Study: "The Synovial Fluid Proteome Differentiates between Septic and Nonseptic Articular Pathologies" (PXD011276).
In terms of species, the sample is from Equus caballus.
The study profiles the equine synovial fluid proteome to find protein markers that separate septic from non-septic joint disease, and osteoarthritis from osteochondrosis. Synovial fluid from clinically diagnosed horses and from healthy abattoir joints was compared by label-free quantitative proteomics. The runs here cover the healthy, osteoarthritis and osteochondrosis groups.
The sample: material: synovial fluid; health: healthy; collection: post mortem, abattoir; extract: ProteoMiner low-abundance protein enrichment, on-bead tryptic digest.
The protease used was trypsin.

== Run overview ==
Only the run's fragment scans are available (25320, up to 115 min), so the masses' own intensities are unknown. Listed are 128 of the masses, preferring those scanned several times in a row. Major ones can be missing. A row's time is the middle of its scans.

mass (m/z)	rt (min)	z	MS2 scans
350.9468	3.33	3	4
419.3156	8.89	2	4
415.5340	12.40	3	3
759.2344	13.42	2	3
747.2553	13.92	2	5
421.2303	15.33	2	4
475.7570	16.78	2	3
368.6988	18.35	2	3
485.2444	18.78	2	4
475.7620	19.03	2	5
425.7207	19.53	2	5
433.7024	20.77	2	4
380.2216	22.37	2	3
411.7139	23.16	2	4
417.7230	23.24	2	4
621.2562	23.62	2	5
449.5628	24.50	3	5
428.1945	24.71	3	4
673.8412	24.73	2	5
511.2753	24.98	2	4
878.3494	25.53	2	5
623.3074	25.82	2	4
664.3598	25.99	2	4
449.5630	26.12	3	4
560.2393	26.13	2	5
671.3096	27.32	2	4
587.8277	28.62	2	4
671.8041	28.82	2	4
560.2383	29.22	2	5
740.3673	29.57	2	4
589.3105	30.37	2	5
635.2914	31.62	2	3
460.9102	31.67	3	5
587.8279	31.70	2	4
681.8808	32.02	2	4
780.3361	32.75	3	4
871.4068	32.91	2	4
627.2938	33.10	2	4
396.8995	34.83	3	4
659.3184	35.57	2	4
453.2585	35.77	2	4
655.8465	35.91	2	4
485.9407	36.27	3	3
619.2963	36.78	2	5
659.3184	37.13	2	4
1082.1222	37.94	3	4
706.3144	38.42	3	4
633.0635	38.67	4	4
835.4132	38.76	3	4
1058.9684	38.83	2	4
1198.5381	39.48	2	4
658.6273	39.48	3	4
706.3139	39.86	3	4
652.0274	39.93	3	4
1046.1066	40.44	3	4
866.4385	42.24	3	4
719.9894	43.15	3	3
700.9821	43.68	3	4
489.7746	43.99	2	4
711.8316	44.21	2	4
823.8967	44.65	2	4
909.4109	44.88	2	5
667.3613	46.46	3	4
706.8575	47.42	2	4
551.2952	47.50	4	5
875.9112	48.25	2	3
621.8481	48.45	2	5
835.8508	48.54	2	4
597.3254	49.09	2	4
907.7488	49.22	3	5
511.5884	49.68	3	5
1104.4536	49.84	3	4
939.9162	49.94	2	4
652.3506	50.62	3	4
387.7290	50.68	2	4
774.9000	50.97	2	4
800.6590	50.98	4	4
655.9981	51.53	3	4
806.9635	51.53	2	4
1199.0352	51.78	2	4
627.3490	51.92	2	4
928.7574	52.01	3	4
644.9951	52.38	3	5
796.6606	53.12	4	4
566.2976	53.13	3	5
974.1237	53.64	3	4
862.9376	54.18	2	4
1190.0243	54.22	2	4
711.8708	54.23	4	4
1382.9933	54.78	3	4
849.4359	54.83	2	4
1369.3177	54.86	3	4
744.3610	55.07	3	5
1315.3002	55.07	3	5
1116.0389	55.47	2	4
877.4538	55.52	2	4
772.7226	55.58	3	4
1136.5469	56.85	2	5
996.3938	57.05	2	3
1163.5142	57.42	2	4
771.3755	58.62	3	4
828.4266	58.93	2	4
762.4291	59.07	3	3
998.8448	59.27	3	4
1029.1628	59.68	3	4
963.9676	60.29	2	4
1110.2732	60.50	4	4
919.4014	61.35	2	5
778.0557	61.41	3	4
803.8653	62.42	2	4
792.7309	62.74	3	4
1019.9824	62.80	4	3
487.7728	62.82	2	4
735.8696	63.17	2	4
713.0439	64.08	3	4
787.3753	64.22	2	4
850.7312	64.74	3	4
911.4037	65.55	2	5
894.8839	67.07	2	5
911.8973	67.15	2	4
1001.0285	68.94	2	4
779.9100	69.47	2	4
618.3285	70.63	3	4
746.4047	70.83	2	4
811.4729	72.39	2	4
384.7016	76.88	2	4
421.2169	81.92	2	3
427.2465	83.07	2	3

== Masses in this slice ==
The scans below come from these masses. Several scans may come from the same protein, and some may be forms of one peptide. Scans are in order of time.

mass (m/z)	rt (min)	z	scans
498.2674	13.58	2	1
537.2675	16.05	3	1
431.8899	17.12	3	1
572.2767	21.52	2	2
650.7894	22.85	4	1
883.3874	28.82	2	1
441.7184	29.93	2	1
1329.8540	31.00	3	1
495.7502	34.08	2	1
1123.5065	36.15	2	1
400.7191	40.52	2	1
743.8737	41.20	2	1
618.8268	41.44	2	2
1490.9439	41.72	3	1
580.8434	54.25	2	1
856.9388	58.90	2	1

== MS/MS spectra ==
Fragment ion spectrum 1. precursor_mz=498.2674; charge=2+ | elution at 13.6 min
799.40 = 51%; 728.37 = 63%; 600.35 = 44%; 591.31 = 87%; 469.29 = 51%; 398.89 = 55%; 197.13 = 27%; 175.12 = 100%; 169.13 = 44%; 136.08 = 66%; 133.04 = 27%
Peptide call: VPAHTESVR, probability 0.99
Protein: Vasodilator-stimulated phosphoprotein (VASP, F6VZY5)
Fragment annotation:
169.13	a2
175.12	y1
197.13	b2
591.31	y5
728.37	y6
799.40	y7

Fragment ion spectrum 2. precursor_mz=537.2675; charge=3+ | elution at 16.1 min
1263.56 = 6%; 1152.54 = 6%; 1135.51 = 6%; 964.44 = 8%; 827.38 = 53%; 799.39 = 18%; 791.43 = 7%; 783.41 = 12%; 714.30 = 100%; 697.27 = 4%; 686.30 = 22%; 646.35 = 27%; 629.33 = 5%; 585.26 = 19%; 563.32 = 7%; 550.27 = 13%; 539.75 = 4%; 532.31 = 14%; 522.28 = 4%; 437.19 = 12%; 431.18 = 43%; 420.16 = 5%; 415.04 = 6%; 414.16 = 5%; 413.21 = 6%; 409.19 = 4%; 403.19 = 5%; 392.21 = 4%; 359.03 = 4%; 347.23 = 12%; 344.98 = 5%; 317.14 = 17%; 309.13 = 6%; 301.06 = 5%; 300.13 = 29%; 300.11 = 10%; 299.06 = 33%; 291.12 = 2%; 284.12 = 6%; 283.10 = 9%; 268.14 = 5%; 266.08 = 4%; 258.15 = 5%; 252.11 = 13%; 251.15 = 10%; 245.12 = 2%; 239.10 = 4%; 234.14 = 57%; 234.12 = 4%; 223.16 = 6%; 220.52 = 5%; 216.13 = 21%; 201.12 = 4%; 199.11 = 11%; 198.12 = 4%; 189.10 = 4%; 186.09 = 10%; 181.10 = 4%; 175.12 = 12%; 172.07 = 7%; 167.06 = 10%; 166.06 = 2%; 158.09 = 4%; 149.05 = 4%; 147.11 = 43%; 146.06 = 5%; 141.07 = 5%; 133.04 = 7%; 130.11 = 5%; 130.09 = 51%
Peptide call: C[+57.0215]RNPGELHNGQISK, probability 0.99
Protein: Complement component 4 binding protein alpha (C4BPA, A0A3Q2HVB6)
Fragment annotation:
130.09	y1-NH3
133.04	a1
147.11	y1
158.09	internal-GQ-CO
172.07	internal-NG
186.09	internal-GQ
201.12	internal-IS
216.13	y2-H2O
223.16	internal-LH-CO
234.14	y2
251.15	internal-LH
252.11	internal-HN
258.15	y5-NH3 2+
284.12	b5-H2O 2+
300.11	b2-NH3
300.13	internal-NGQ
309.13	internal-HNG
317.14	b2
347.23	y3
392.21	y7 2+
403.19	a3
413.21	internal-NGQI
414.16	b3-NH3
431.18	b3
437.19	internal-HNGQ
532.31	y5
539.75	b9 2+
585.26	b5
629.33	y6-NH3
646.35	y6
686.30	a6
697.27	b6-NH3
714.30	b6
783.41	y7
799.39	a7
827.38	b7
964.44	b8
1135.51	b10
1263.56	b11

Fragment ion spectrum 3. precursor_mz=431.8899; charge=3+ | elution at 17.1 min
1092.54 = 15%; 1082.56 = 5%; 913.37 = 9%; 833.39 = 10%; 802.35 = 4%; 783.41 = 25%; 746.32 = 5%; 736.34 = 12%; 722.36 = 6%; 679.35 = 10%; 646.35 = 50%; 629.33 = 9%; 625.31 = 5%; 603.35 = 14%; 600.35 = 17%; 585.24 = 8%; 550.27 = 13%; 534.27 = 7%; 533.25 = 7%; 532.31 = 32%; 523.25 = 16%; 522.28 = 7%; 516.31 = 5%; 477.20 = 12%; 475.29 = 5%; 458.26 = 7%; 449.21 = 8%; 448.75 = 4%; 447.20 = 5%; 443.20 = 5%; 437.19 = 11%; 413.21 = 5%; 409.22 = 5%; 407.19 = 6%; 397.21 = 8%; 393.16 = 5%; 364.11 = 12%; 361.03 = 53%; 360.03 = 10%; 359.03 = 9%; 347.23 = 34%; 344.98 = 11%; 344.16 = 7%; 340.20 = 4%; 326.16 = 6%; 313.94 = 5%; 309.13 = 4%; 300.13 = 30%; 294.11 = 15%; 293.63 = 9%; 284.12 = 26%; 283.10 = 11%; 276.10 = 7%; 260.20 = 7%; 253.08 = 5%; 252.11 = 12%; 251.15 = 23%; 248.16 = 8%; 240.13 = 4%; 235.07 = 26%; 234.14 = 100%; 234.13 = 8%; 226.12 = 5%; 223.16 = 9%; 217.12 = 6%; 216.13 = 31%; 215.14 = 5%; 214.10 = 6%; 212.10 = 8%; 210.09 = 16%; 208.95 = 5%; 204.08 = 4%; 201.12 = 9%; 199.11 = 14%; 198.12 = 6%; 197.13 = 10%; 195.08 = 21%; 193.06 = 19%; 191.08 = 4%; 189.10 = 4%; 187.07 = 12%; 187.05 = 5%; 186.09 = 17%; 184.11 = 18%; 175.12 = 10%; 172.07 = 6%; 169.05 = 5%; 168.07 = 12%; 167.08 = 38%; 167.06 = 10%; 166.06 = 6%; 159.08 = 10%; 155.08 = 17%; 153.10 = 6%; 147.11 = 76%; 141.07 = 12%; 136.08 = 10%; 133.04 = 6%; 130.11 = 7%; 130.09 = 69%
Against scan 2, the neutral mass is about 316.13 Da lighter. Recurring here: that scan's y1, y2, y3, y5, y6 and y7.
Peptide call: NPGELHNGQISK, probability 0.99
Protein: Complement component 4 binding protein alpha (C4BPA, A0A3Q2HVB6)
Fragment annotation:
130.09	y1-NH3
147.11	y1
184.11	a2
195.08	b2-NH3
212.10	b2
216.13	y2-H2O
217.12	y2-NH3
234.14	y2
284.12	internal-PGE
300.13	internal-NGQ
309.13	internal-HNG
347.23	y3
397.21	internal-PGEL
413.21	internal-NGQI
437.19	internal-HNGQ
448.75	y8 2+
458.26	y4-NH3
475.29	y4
532.31	y5
534.27	internal-PGELH
629.33	y6-NH3
646.35	y6
783.41	y7
802.35	b8-NH3
1082.56	y10

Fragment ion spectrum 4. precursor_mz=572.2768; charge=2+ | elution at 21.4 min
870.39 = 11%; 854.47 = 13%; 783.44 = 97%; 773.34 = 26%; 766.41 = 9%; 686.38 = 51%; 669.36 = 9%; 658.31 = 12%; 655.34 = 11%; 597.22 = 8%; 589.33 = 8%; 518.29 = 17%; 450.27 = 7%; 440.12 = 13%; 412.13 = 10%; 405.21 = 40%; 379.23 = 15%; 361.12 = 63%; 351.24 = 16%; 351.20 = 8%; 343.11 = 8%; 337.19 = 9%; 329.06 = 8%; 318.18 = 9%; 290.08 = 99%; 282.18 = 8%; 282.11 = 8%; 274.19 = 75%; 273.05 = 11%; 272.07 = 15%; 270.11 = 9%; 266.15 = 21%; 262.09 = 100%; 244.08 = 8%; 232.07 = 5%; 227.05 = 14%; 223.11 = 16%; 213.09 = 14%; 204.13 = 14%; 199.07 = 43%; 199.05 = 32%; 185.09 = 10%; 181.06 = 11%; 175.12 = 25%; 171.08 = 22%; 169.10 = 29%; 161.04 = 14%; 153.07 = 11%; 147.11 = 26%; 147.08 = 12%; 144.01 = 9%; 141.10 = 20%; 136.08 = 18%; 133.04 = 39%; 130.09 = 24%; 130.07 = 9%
Peptide call: C[+57.0215]EAPPAISNGK, probability 0.99
Protein: a variant or close relative of Complement component 4 binding protein alpha (C4BPA, A0A3Q2HVB6)
Fragment annotation:
130.09	y1-NH3
133.04	a1
141.10	internal-AP-CO
147.11	y1
169.10	internal-AP
204.13	y2
262.09	a2
266.15	internal-APP
272.07	b2-H2O
282.18	internal-PAI
290.08	b2
318.18	y3
337.19	internal-APPA
343.11	b3-H2O
361.12	b3
379.23	internal-PPAI
405.21	y4
518.29	y5
589.33	y6
669.36	y7-NH3
686.38	y7
766.41	y8-NH3
783.44	y8
854.47	y9

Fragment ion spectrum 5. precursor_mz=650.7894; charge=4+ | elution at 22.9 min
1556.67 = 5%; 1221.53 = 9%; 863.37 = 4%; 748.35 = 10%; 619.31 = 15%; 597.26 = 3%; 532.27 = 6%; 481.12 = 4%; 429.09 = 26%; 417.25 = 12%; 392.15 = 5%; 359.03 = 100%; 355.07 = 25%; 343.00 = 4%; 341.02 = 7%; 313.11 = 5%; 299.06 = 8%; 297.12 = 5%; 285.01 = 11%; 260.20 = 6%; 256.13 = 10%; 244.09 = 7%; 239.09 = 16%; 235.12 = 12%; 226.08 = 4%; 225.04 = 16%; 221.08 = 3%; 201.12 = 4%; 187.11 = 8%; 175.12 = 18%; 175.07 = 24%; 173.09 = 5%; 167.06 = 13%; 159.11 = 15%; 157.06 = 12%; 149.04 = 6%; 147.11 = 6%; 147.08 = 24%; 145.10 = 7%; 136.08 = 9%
Peptide call: SSSSVTASEAHPHTPSSSDESDLER, probability 0.90
Protein: Vasodilator-stimulated phosphoprotein (VASP, F6VZY5)
Fragment annotation:
147.08	a2
157.06	b2-H2O
175.07	b2
175.12	y1
244.09	b3-H2O
417.25	y3
532.27	y4
619.31	y5
748.35	y6
863.37	y7
1221.53	y11
1556.67	y14

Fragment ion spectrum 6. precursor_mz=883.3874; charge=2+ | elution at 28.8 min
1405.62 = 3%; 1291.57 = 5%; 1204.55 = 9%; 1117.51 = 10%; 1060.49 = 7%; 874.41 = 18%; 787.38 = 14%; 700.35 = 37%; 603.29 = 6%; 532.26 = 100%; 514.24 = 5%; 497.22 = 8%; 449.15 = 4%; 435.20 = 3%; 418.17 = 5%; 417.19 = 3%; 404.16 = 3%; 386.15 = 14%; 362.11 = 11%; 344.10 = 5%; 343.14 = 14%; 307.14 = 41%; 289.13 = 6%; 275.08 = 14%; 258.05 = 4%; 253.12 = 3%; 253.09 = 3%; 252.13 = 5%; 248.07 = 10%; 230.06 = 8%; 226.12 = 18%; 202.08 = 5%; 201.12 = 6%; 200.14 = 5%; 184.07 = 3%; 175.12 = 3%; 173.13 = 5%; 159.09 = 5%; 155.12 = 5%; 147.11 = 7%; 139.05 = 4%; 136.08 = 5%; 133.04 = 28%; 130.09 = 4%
Peptide call: LSC[+57.0215]NSSGWSSPAPQC[+57.0215]K, probability 0.99
Protein: Complement component 4 binding protein alpha (C4BPA, A0A3Q2HVB6)
Fragment annotation:
130.09	y1-NH3
133.04	imm C(cam)
147.11	y1
159.09	imm W
173.13	a2
184.07	internal-NS-H2O
201.12	b2
202.08	internal-NS
226.12	internal-PQ
230.06	internal-SC[+57.0215]-H2O
248.07	internal-SC[+57.0215]
275.08	internal-C[+57.0215]N
289.13	y2-H2O
307.14	y2
343.14	b3-H2O
344.10	internal-SC[+57.0215]N-H2O
362.11	internal-SC[+57.0215]N
386.15	internal-PQC[+57.0215]
417.19	y3-H2O
418.17	y3-NH3
435.20	y3
449.15	internal-SC[+57.0215]NS
514.24	y4-H2O
532.26	y4
603.29	y5
700.35	y6
787.38	y7
874.41	y8
1060.49	y9
1117.51	y10
1204.55	y11
1291.57	y12
1405.62	y13

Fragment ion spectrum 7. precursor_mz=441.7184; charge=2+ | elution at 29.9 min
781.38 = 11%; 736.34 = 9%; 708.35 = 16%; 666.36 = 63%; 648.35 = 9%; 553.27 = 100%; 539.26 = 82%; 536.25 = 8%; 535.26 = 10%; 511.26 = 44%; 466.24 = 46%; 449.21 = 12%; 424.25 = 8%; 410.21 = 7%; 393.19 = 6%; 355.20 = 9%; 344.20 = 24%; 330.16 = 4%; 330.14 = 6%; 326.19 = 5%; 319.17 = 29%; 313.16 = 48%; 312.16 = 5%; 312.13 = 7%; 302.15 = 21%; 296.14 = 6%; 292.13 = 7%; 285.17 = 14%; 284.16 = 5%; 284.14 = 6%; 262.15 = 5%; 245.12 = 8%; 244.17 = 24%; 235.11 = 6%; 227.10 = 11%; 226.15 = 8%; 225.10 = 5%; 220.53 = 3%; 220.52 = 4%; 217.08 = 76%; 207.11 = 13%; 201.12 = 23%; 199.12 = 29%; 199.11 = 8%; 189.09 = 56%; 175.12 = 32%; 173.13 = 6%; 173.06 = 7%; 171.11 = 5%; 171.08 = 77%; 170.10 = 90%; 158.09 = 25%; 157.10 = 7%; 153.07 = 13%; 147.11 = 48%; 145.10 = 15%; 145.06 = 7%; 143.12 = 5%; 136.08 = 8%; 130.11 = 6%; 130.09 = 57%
Peptide call: TDLSFGSR, probability 0.99
Protein: Complement component 4 binding protein alpha (C4BPA, A0A3Q2HVB6)
Fragment annotation:
158.09	y1-NH3
175.12	y1
189.09	a2
217.08	b2
245.12	y2-NH3
262.15	y2
292.13	internal-SFG
302.15	y3-NH3
312.16	b3-H2O
319.17	y3
330.16	b3
449.21	y4-NH3
466.24	y4
535.26	y5-H2O
536.25	y5-NH3
553.27	y5
648.35	y6-H2O
666.36	y6
781.38	y7

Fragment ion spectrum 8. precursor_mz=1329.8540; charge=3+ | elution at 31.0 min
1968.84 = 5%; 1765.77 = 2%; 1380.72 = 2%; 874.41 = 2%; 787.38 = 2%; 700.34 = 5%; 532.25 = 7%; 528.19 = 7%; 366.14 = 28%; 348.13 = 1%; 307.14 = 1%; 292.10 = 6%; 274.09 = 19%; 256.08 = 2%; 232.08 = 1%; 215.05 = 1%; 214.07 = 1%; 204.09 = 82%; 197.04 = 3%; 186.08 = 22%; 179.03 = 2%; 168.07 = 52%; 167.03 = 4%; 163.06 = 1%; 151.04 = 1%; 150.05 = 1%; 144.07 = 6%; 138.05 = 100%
Peptide call: LSC[+57.0215]NSSGWSSPAPQC[+57.0215]K, glycosylated (about 2222 Da of glycan, composition uncertain), probability 0.90
Protein: Complement component 4 binding protein alpha (C4BPA, A0A3Q2HVB6)
Fragment annotation:
138.05	HexNAc fragment oxonium
144.07	HexNAc fragment oxonium
168.07	HexNAc-2H2O oxonium
186.08	HexNAc-H2O oxonium
204.09	HexNAc oxonium
274.09	NeuAc-H2O oxonium
292.10	NeuAc oxonium
307.14	y2
366.14	HexHexNAc oxonium
528.19	Hex2HexNAc oxonium
532.25	y4
700.34	y6
787.38	y7
874.41	y8
1765.77	Y0
1968.84	Y1

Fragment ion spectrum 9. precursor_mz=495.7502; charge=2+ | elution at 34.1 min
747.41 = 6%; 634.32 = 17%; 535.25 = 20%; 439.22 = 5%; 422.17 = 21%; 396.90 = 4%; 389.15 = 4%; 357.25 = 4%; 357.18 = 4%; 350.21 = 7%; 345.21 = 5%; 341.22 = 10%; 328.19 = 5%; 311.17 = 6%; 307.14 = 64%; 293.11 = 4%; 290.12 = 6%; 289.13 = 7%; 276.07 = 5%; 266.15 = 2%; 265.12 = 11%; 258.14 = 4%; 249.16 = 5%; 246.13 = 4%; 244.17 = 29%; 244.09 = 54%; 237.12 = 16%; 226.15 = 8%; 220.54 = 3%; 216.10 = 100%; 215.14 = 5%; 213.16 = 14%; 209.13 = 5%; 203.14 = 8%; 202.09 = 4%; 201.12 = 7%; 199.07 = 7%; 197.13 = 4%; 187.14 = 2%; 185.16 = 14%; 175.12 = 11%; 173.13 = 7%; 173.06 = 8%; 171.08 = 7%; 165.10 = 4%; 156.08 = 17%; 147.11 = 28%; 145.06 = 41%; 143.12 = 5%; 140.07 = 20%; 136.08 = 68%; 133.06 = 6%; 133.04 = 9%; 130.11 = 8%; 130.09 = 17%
Peptide call: [+57.0215]-DAIVLDC[+57.0215]K, probability 0.85 / none of these, probability 0.15
Protein: Complement component 4 binding protein alpha (C4BPA, A0A3Q2HVB6)
Fragment annotation:
130.09	y1-NH3
133.04	imm C(cam)
145.06	a1
147.11	y1
173.06	b1
185.16	internal-IV-CO
213.16	internal-IV
216.10	a2
244.09	b2
276.07	internal-DC[+57.0215]
289.13	y2-H2O
290.12	y2-NH3
307.14	y2
328.19	internal-VLD
357.18	b3
389.15	internal-LDC[+57.0215]
422.17	y3
535.25	y4
634.32	y5
747.41	y6

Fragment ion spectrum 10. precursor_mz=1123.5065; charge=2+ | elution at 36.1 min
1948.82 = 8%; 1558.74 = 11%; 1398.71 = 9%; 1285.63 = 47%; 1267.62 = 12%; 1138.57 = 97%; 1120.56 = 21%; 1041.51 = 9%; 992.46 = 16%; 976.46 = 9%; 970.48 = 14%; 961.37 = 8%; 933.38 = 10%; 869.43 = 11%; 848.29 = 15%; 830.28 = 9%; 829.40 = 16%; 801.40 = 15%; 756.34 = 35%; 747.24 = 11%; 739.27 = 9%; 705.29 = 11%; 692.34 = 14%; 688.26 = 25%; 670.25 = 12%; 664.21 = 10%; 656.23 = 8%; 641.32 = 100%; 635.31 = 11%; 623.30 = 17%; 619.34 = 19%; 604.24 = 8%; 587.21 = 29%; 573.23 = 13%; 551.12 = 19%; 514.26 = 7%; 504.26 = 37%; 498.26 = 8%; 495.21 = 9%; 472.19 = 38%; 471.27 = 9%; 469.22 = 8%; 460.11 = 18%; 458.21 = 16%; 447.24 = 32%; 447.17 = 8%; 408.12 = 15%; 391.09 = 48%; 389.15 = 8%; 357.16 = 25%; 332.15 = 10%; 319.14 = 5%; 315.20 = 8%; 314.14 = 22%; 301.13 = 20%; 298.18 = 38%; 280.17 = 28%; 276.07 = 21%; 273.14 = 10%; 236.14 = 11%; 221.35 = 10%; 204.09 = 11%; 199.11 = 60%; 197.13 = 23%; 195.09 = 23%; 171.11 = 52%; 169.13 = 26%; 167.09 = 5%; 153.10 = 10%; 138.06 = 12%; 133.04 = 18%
Peptide call: TPVC[+57.0215]DDC[+57.0215]IFPATIDHGHYK, probability 0.99
Protein: Complement component 4 binding protein alpha (C4BPA, A0A3Q2HVB6)
Fragment annotation:
133.04	imm C(cam)
167.09	internal-HG-CO
169.13	internal-PV-CO
171.11	a2
195.09	internal-HG
197.13	internal-PV
199.11	b2
273.14	internal-HY-CO
276.07	internal-C[+57.0215]D
280.17	b3-H2O
298.18	b3
301.13	internal-HY
332.15	internal-HGH
357.16	internal-PVC[+57.0215]
389.15	internal-DC[+57.0215]I
391.09	internal-C[+57.0215]DD
447.17	internal-DHGH
447.24	y3
458.21	b4
472.19	internal-PVC[+57.0215]D
495.21	internal-HGHY
498.26	internal-PATID
504.26	y4
551.12	internal-C[+57.0215]DDC[+57.0215]
573.23	b5
587.21	internal-PVC[+57.0215]DD
635.31	internal-PATIDH
641.32	y5
670.25	b6-H2O
688.26	b6
747.24	internal-PVC[+57.0215]DDC[+57.0215]
756.34	y6
830.28	b7-H2O
848.29	b7
869.43	y7
933.38	a8
961.37	b8
970.48	y8
1041.51	y9
1120.56	y10-H2O
1138.57	y10
1267.62	y11-H2O
1285.63	y11
1398.71	y12
1558.74	y13
1948.82	y16

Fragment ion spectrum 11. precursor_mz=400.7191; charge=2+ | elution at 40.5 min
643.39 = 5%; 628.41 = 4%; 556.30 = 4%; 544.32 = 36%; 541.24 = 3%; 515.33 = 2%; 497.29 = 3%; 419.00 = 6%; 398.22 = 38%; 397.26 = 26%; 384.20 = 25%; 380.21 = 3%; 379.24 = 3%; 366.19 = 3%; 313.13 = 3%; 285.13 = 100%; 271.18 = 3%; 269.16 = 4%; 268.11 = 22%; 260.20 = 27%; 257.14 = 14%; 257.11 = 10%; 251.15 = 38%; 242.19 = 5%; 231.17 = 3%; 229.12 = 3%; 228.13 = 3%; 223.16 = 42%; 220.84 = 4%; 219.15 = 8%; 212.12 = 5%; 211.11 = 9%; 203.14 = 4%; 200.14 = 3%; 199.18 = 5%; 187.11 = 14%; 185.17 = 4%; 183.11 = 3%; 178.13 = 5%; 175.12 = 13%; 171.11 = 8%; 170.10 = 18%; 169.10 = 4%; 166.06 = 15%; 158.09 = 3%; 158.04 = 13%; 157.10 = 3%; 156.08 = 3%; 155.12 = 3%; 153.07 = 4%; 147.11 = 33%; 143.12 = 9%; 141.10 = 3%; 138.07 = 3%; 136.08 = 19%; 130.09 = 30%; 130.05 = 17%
Peptide call: unknown

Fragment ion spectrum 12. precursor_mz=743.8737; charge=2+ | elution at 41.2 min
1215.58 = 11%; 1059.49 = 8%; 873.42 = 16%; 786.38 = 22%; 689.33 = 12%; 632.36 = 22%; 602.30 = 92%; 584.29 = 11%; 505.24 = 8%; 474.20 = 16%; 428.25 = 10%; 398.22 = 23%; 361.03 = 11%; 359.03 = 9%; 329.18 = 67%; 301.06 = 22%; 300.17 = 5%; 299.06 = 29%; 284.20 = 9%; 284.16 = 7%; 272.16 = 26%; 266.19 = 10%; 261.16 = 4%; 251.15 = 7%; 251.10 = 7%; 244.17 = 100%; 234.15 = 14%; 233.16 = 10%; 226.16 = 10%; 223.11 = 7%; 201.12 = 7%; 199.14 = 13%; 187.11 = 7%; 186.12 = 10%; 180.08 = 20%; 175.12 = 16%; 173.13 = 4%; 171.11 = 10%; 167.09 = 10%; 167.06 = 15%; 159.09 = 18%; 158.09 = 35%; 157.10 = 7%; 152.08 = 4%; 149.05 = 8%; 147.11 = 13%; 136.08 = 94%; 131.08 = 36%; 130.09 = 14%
Peptide call: [+57.0215]-TIGVWSPSPPTC[+57.0215]K, probability 0.70 / none of these, probability 0.30
Protein: Complement component 4 binding protein alpha (C4BPA, A0A3Q2HVB6), if the peptide is right
Fragment annotation:
130.09	y1-NH3
131.08	a1
147.11	y1
157.10	internal-GV
159.09	imm W
171.11	internal-IG
244.17	a2
272.16	b2
329.18	b3
428.25	b4
505.24	y4
584.29	y5-H2O
602.30	y5
689.33	y6
786.38	y7
873.42	y8
1059.49	y9
1215.58	y11

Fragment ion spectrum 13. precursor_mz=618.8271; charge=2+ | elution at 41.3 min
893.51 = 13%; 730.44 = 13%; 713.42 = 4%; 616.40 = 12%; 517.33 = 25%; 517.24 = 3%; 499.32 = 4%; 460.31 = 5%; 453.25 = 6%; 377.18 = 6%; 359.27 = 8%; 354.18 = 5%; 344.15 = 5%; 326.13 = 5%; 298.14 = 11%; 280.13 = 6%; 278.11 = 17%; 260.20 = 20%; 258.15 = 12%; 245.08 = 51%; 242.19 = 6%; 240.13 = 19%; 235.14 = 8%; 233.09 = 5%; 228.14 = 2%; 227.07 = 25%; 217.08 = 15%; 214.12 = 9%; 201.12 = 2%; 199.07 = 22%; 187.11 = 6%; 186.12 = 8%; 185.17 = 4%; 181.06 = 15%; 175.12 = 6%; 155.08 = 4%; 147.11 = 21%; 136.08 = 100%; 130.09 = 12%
Peptide call: EDVYNVGTVLK, probability 0.99
Protein: Complement component 4 binding protein alpha (C4BPA, A0A3Q2HVB6)
Fragment annotation:
130.09	y1-NH3
136.08	imm Y
147.11	y1
186.12	internal-NV-CO
201.12	internal-TV
214.12	internal-NV
217.08	a2
227.07	b2-H2O
240.13	internal-VGT-H2O
242.19	y2-H2O
245.08	b2
258.15	internal-VGT
260.20	y2
278.11	internal-YN
326.13	b3-H2O
344.15	b3
359.27	y3
377.18	internal-VYN
460.31	y4
499.32	y5-H2O
517.33	y5
616.40	y6
713.42	y7-NH3
730.44	y7
893.51	y8

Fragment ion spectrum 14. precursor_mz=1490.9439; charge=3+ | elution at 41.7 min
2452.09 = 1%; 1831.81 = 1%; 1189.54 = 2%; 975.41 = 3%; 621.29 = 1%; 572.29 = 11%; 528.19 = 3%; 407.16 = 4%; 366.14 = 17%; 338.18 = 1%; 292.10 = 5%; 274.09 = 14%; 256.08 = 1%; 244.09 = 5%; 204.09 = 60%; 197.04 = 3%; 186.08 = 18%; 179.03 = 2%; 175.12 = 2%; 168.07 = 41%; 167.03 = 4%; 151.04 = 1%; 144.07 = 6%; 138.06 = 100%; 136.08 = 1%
Peptide call: no reliable match

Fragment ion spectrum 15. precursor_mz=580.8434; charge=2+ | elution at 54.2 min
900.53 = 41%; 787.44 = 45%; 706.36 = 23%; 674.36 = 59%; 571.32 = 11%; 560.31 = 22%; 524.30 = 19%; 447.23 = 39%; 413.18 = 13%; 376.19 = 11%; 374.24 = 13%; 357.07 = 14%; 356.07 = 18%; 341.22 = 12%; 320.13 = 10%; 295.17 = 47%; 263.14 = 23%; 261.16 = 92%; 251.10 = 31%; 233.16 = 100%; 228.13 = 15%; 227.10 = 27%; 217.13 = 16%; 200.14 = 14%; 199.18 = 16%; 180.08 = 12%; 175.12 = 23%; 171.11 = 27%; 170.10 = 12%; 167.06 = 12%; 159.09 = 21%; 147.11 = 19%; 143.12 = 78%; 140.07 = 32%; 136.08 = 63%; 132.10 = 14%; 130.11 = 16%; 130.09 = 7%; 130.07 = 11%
Peptide call: FILIQN[+0.9840]RAGK, probability 0.35 / FILIQ[+0.9840]NRAGK, probability 0.30 / FILIQNR[+0.9840]AGK, probability 0.10 / none of these, probability 0.25
The site of the modification is ambiguous.
Protein: AP complex subunit sigma (AP2S1, F6W1S9), if the peptide is right
Fragment annotation (best match):
130.09	y1-NH3
147.11	y1
233.16	a2
261.16	b2
374.24	b3
674.36	y6
787.44	y7
900.53	y8

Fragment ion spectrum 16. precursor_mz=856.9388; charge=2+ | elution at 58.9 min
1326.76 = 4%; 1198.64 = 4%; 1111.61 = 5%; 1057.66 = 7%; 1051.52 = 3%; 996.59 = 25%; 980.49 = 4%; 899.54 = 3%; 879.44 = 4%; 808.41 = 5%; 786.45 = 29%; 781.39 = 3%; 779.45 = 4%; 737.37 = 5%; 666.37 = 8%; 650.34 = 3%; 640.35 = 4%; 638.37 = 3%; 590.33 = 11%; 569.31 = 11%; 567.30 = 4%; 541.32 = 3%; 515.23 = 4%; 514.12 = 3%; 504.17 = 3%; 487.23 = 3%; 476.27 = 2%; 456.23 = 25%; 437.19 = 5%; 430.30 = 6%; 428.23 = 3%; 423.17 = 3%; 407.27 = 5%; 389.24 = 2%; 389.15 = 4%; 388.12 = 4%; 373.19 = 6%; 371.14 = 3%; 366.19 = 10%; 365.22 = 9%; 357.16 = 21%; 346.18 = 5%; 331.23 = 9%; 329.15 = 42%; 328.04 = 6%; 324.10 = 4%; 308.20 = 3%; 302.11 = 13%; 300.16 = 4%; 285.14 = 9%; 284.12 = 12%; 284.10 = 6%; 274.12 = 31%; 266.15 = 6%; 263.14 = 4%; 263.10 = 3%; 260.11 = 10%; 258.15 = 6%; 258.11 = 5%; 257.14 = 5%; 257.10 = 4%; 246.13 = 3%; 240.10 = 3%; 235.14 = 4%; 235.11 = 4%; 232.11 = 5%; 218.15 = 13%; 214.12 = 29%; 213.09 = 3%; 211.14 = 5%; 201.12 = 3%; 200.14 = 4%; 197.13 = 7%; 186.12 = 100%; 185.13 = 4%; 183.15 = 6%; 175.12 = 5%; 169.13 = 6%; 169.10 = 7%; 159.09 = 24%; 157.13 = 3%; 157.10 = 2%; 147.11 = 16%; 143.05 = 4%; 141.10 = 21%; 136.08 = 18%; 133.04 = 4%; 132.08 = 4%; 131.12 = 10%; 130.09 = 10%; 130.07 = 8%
Peptide call: [+57.0215]-GVDWSDPLPVC[+57.0215]VIAK, probability 0.75 / none of these, probability 0.25
Protein: Complement component 4 binding protein alpha (C4BPA, A0A3Q2HVB6), if the peptide is right
Fragment annotation:
130.09	y1-NH3
133.04	imm C(cam)
147.11	y1
157.13	internal-IA-CO
159.09	imm W
169.13	internal-PV-CO
183.15	internal-PL-CO
185.13	internal-IA
186.12	a2
197.13	internal-PV
200.14	y2-H2O
201.12	y2-NH3
211.14	internal-PL
213.09	internal-DP
214.12	b2
218.15	y2
232.11	internal-VC[+57.0215]-CO
260.11	internal-VC[+57.0215]
274.12	internal-WS
302.11	internal-DW
308.20	internal-PLP
329.15	b3
331.23	y3
357.16	internal-PVC[+57.0215]
371.14	internal-DWS-H2O
373.19	internal-C[+57.0215]VI
389.15	internal-DWS
407.27	internal-PLPV
430.30	y4
456.23	internal-PVC[+57.0215]V
487.23	a4
504.17	internal-DWSD
515.23	b4
567.30	internal-PLPVC[+57.0215]
569.31	internal-PVC[+57.0215]VI
590.33	y5
640.35	internal-PVC[+57.0215]VIA
666.37	internal-PLPVC[+57.0215]V
786.45	y7
899.54	y8
996.59	y9
1111.61	y10
1198.64	y11

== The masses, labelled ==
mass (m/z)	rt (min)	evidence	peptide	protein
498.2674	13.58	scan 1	VPAHTESVR	VASP
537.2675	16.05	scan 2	C[+57.0215]RNPGELHNGQISK	C4BPA
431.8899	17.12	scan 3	NPGELHNGQISK	C4BPA
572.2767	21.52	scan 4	C[+57.0215]EAPPAISNGK	a variant or close relative of C4BPA
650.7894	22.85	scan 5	SSSSVTASEAHPHTPSSSDESDLER	VASP
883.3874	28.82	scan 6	LSC[+57.0215]NSSGWSSPAPQC[+57.0215]K	C4BPA
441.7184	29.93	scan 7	TDLSFGSR	C4BPA
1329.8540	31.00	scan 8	LSC[+57.0215]NSSGWSSPAPQC[+57.0215]K carrying about 2222 Da of N-glycan of unsettled composition	C4BPA
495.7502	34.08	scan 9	[+57.0215]-DAIVLDC[+57.0215]K	C4BPA
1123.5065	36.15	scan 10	TPVC[+57.0215]DDC[+57.0215]IFPATIDHGHYK	C4BPA
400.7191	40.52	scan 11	unknown	-
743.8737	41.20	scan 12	[+57.0215]-TIGVWSPSPPTC[+57.0215]K (uncertain)	C4BPA, if the peptide is right
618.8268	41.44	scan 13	EDVYNVGTVLK	C4BPA
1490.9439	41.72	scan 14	unknown	-
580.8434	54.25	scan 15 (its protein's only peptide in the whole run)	FILIQN[+0.9840]RAGK (only a guess)	AP2S1, if the peptide is right (rests on one peptide)
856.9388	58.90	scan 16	[+57.0215]-GVDWSDPLPVC[+57.0215]VIAK (uncertain)	C4BPA, if the peptide is right

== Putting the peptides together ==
- Scans 1 and 5: 2 peptides of Vasodilator-stimulated phosphoprotein (VASP, F6VZY5). These scans cover residues 304-312 and 327-351 of its 385 residues.
- Scans 2, 3, 4, 6, 7, 8, 9, 10 and 13: 8 peptides of Complement component 4 binding protein alpha (C4BPA, A0A3Q2HVB6) or of its close relatives. Scans 12 and 16 may belong here too.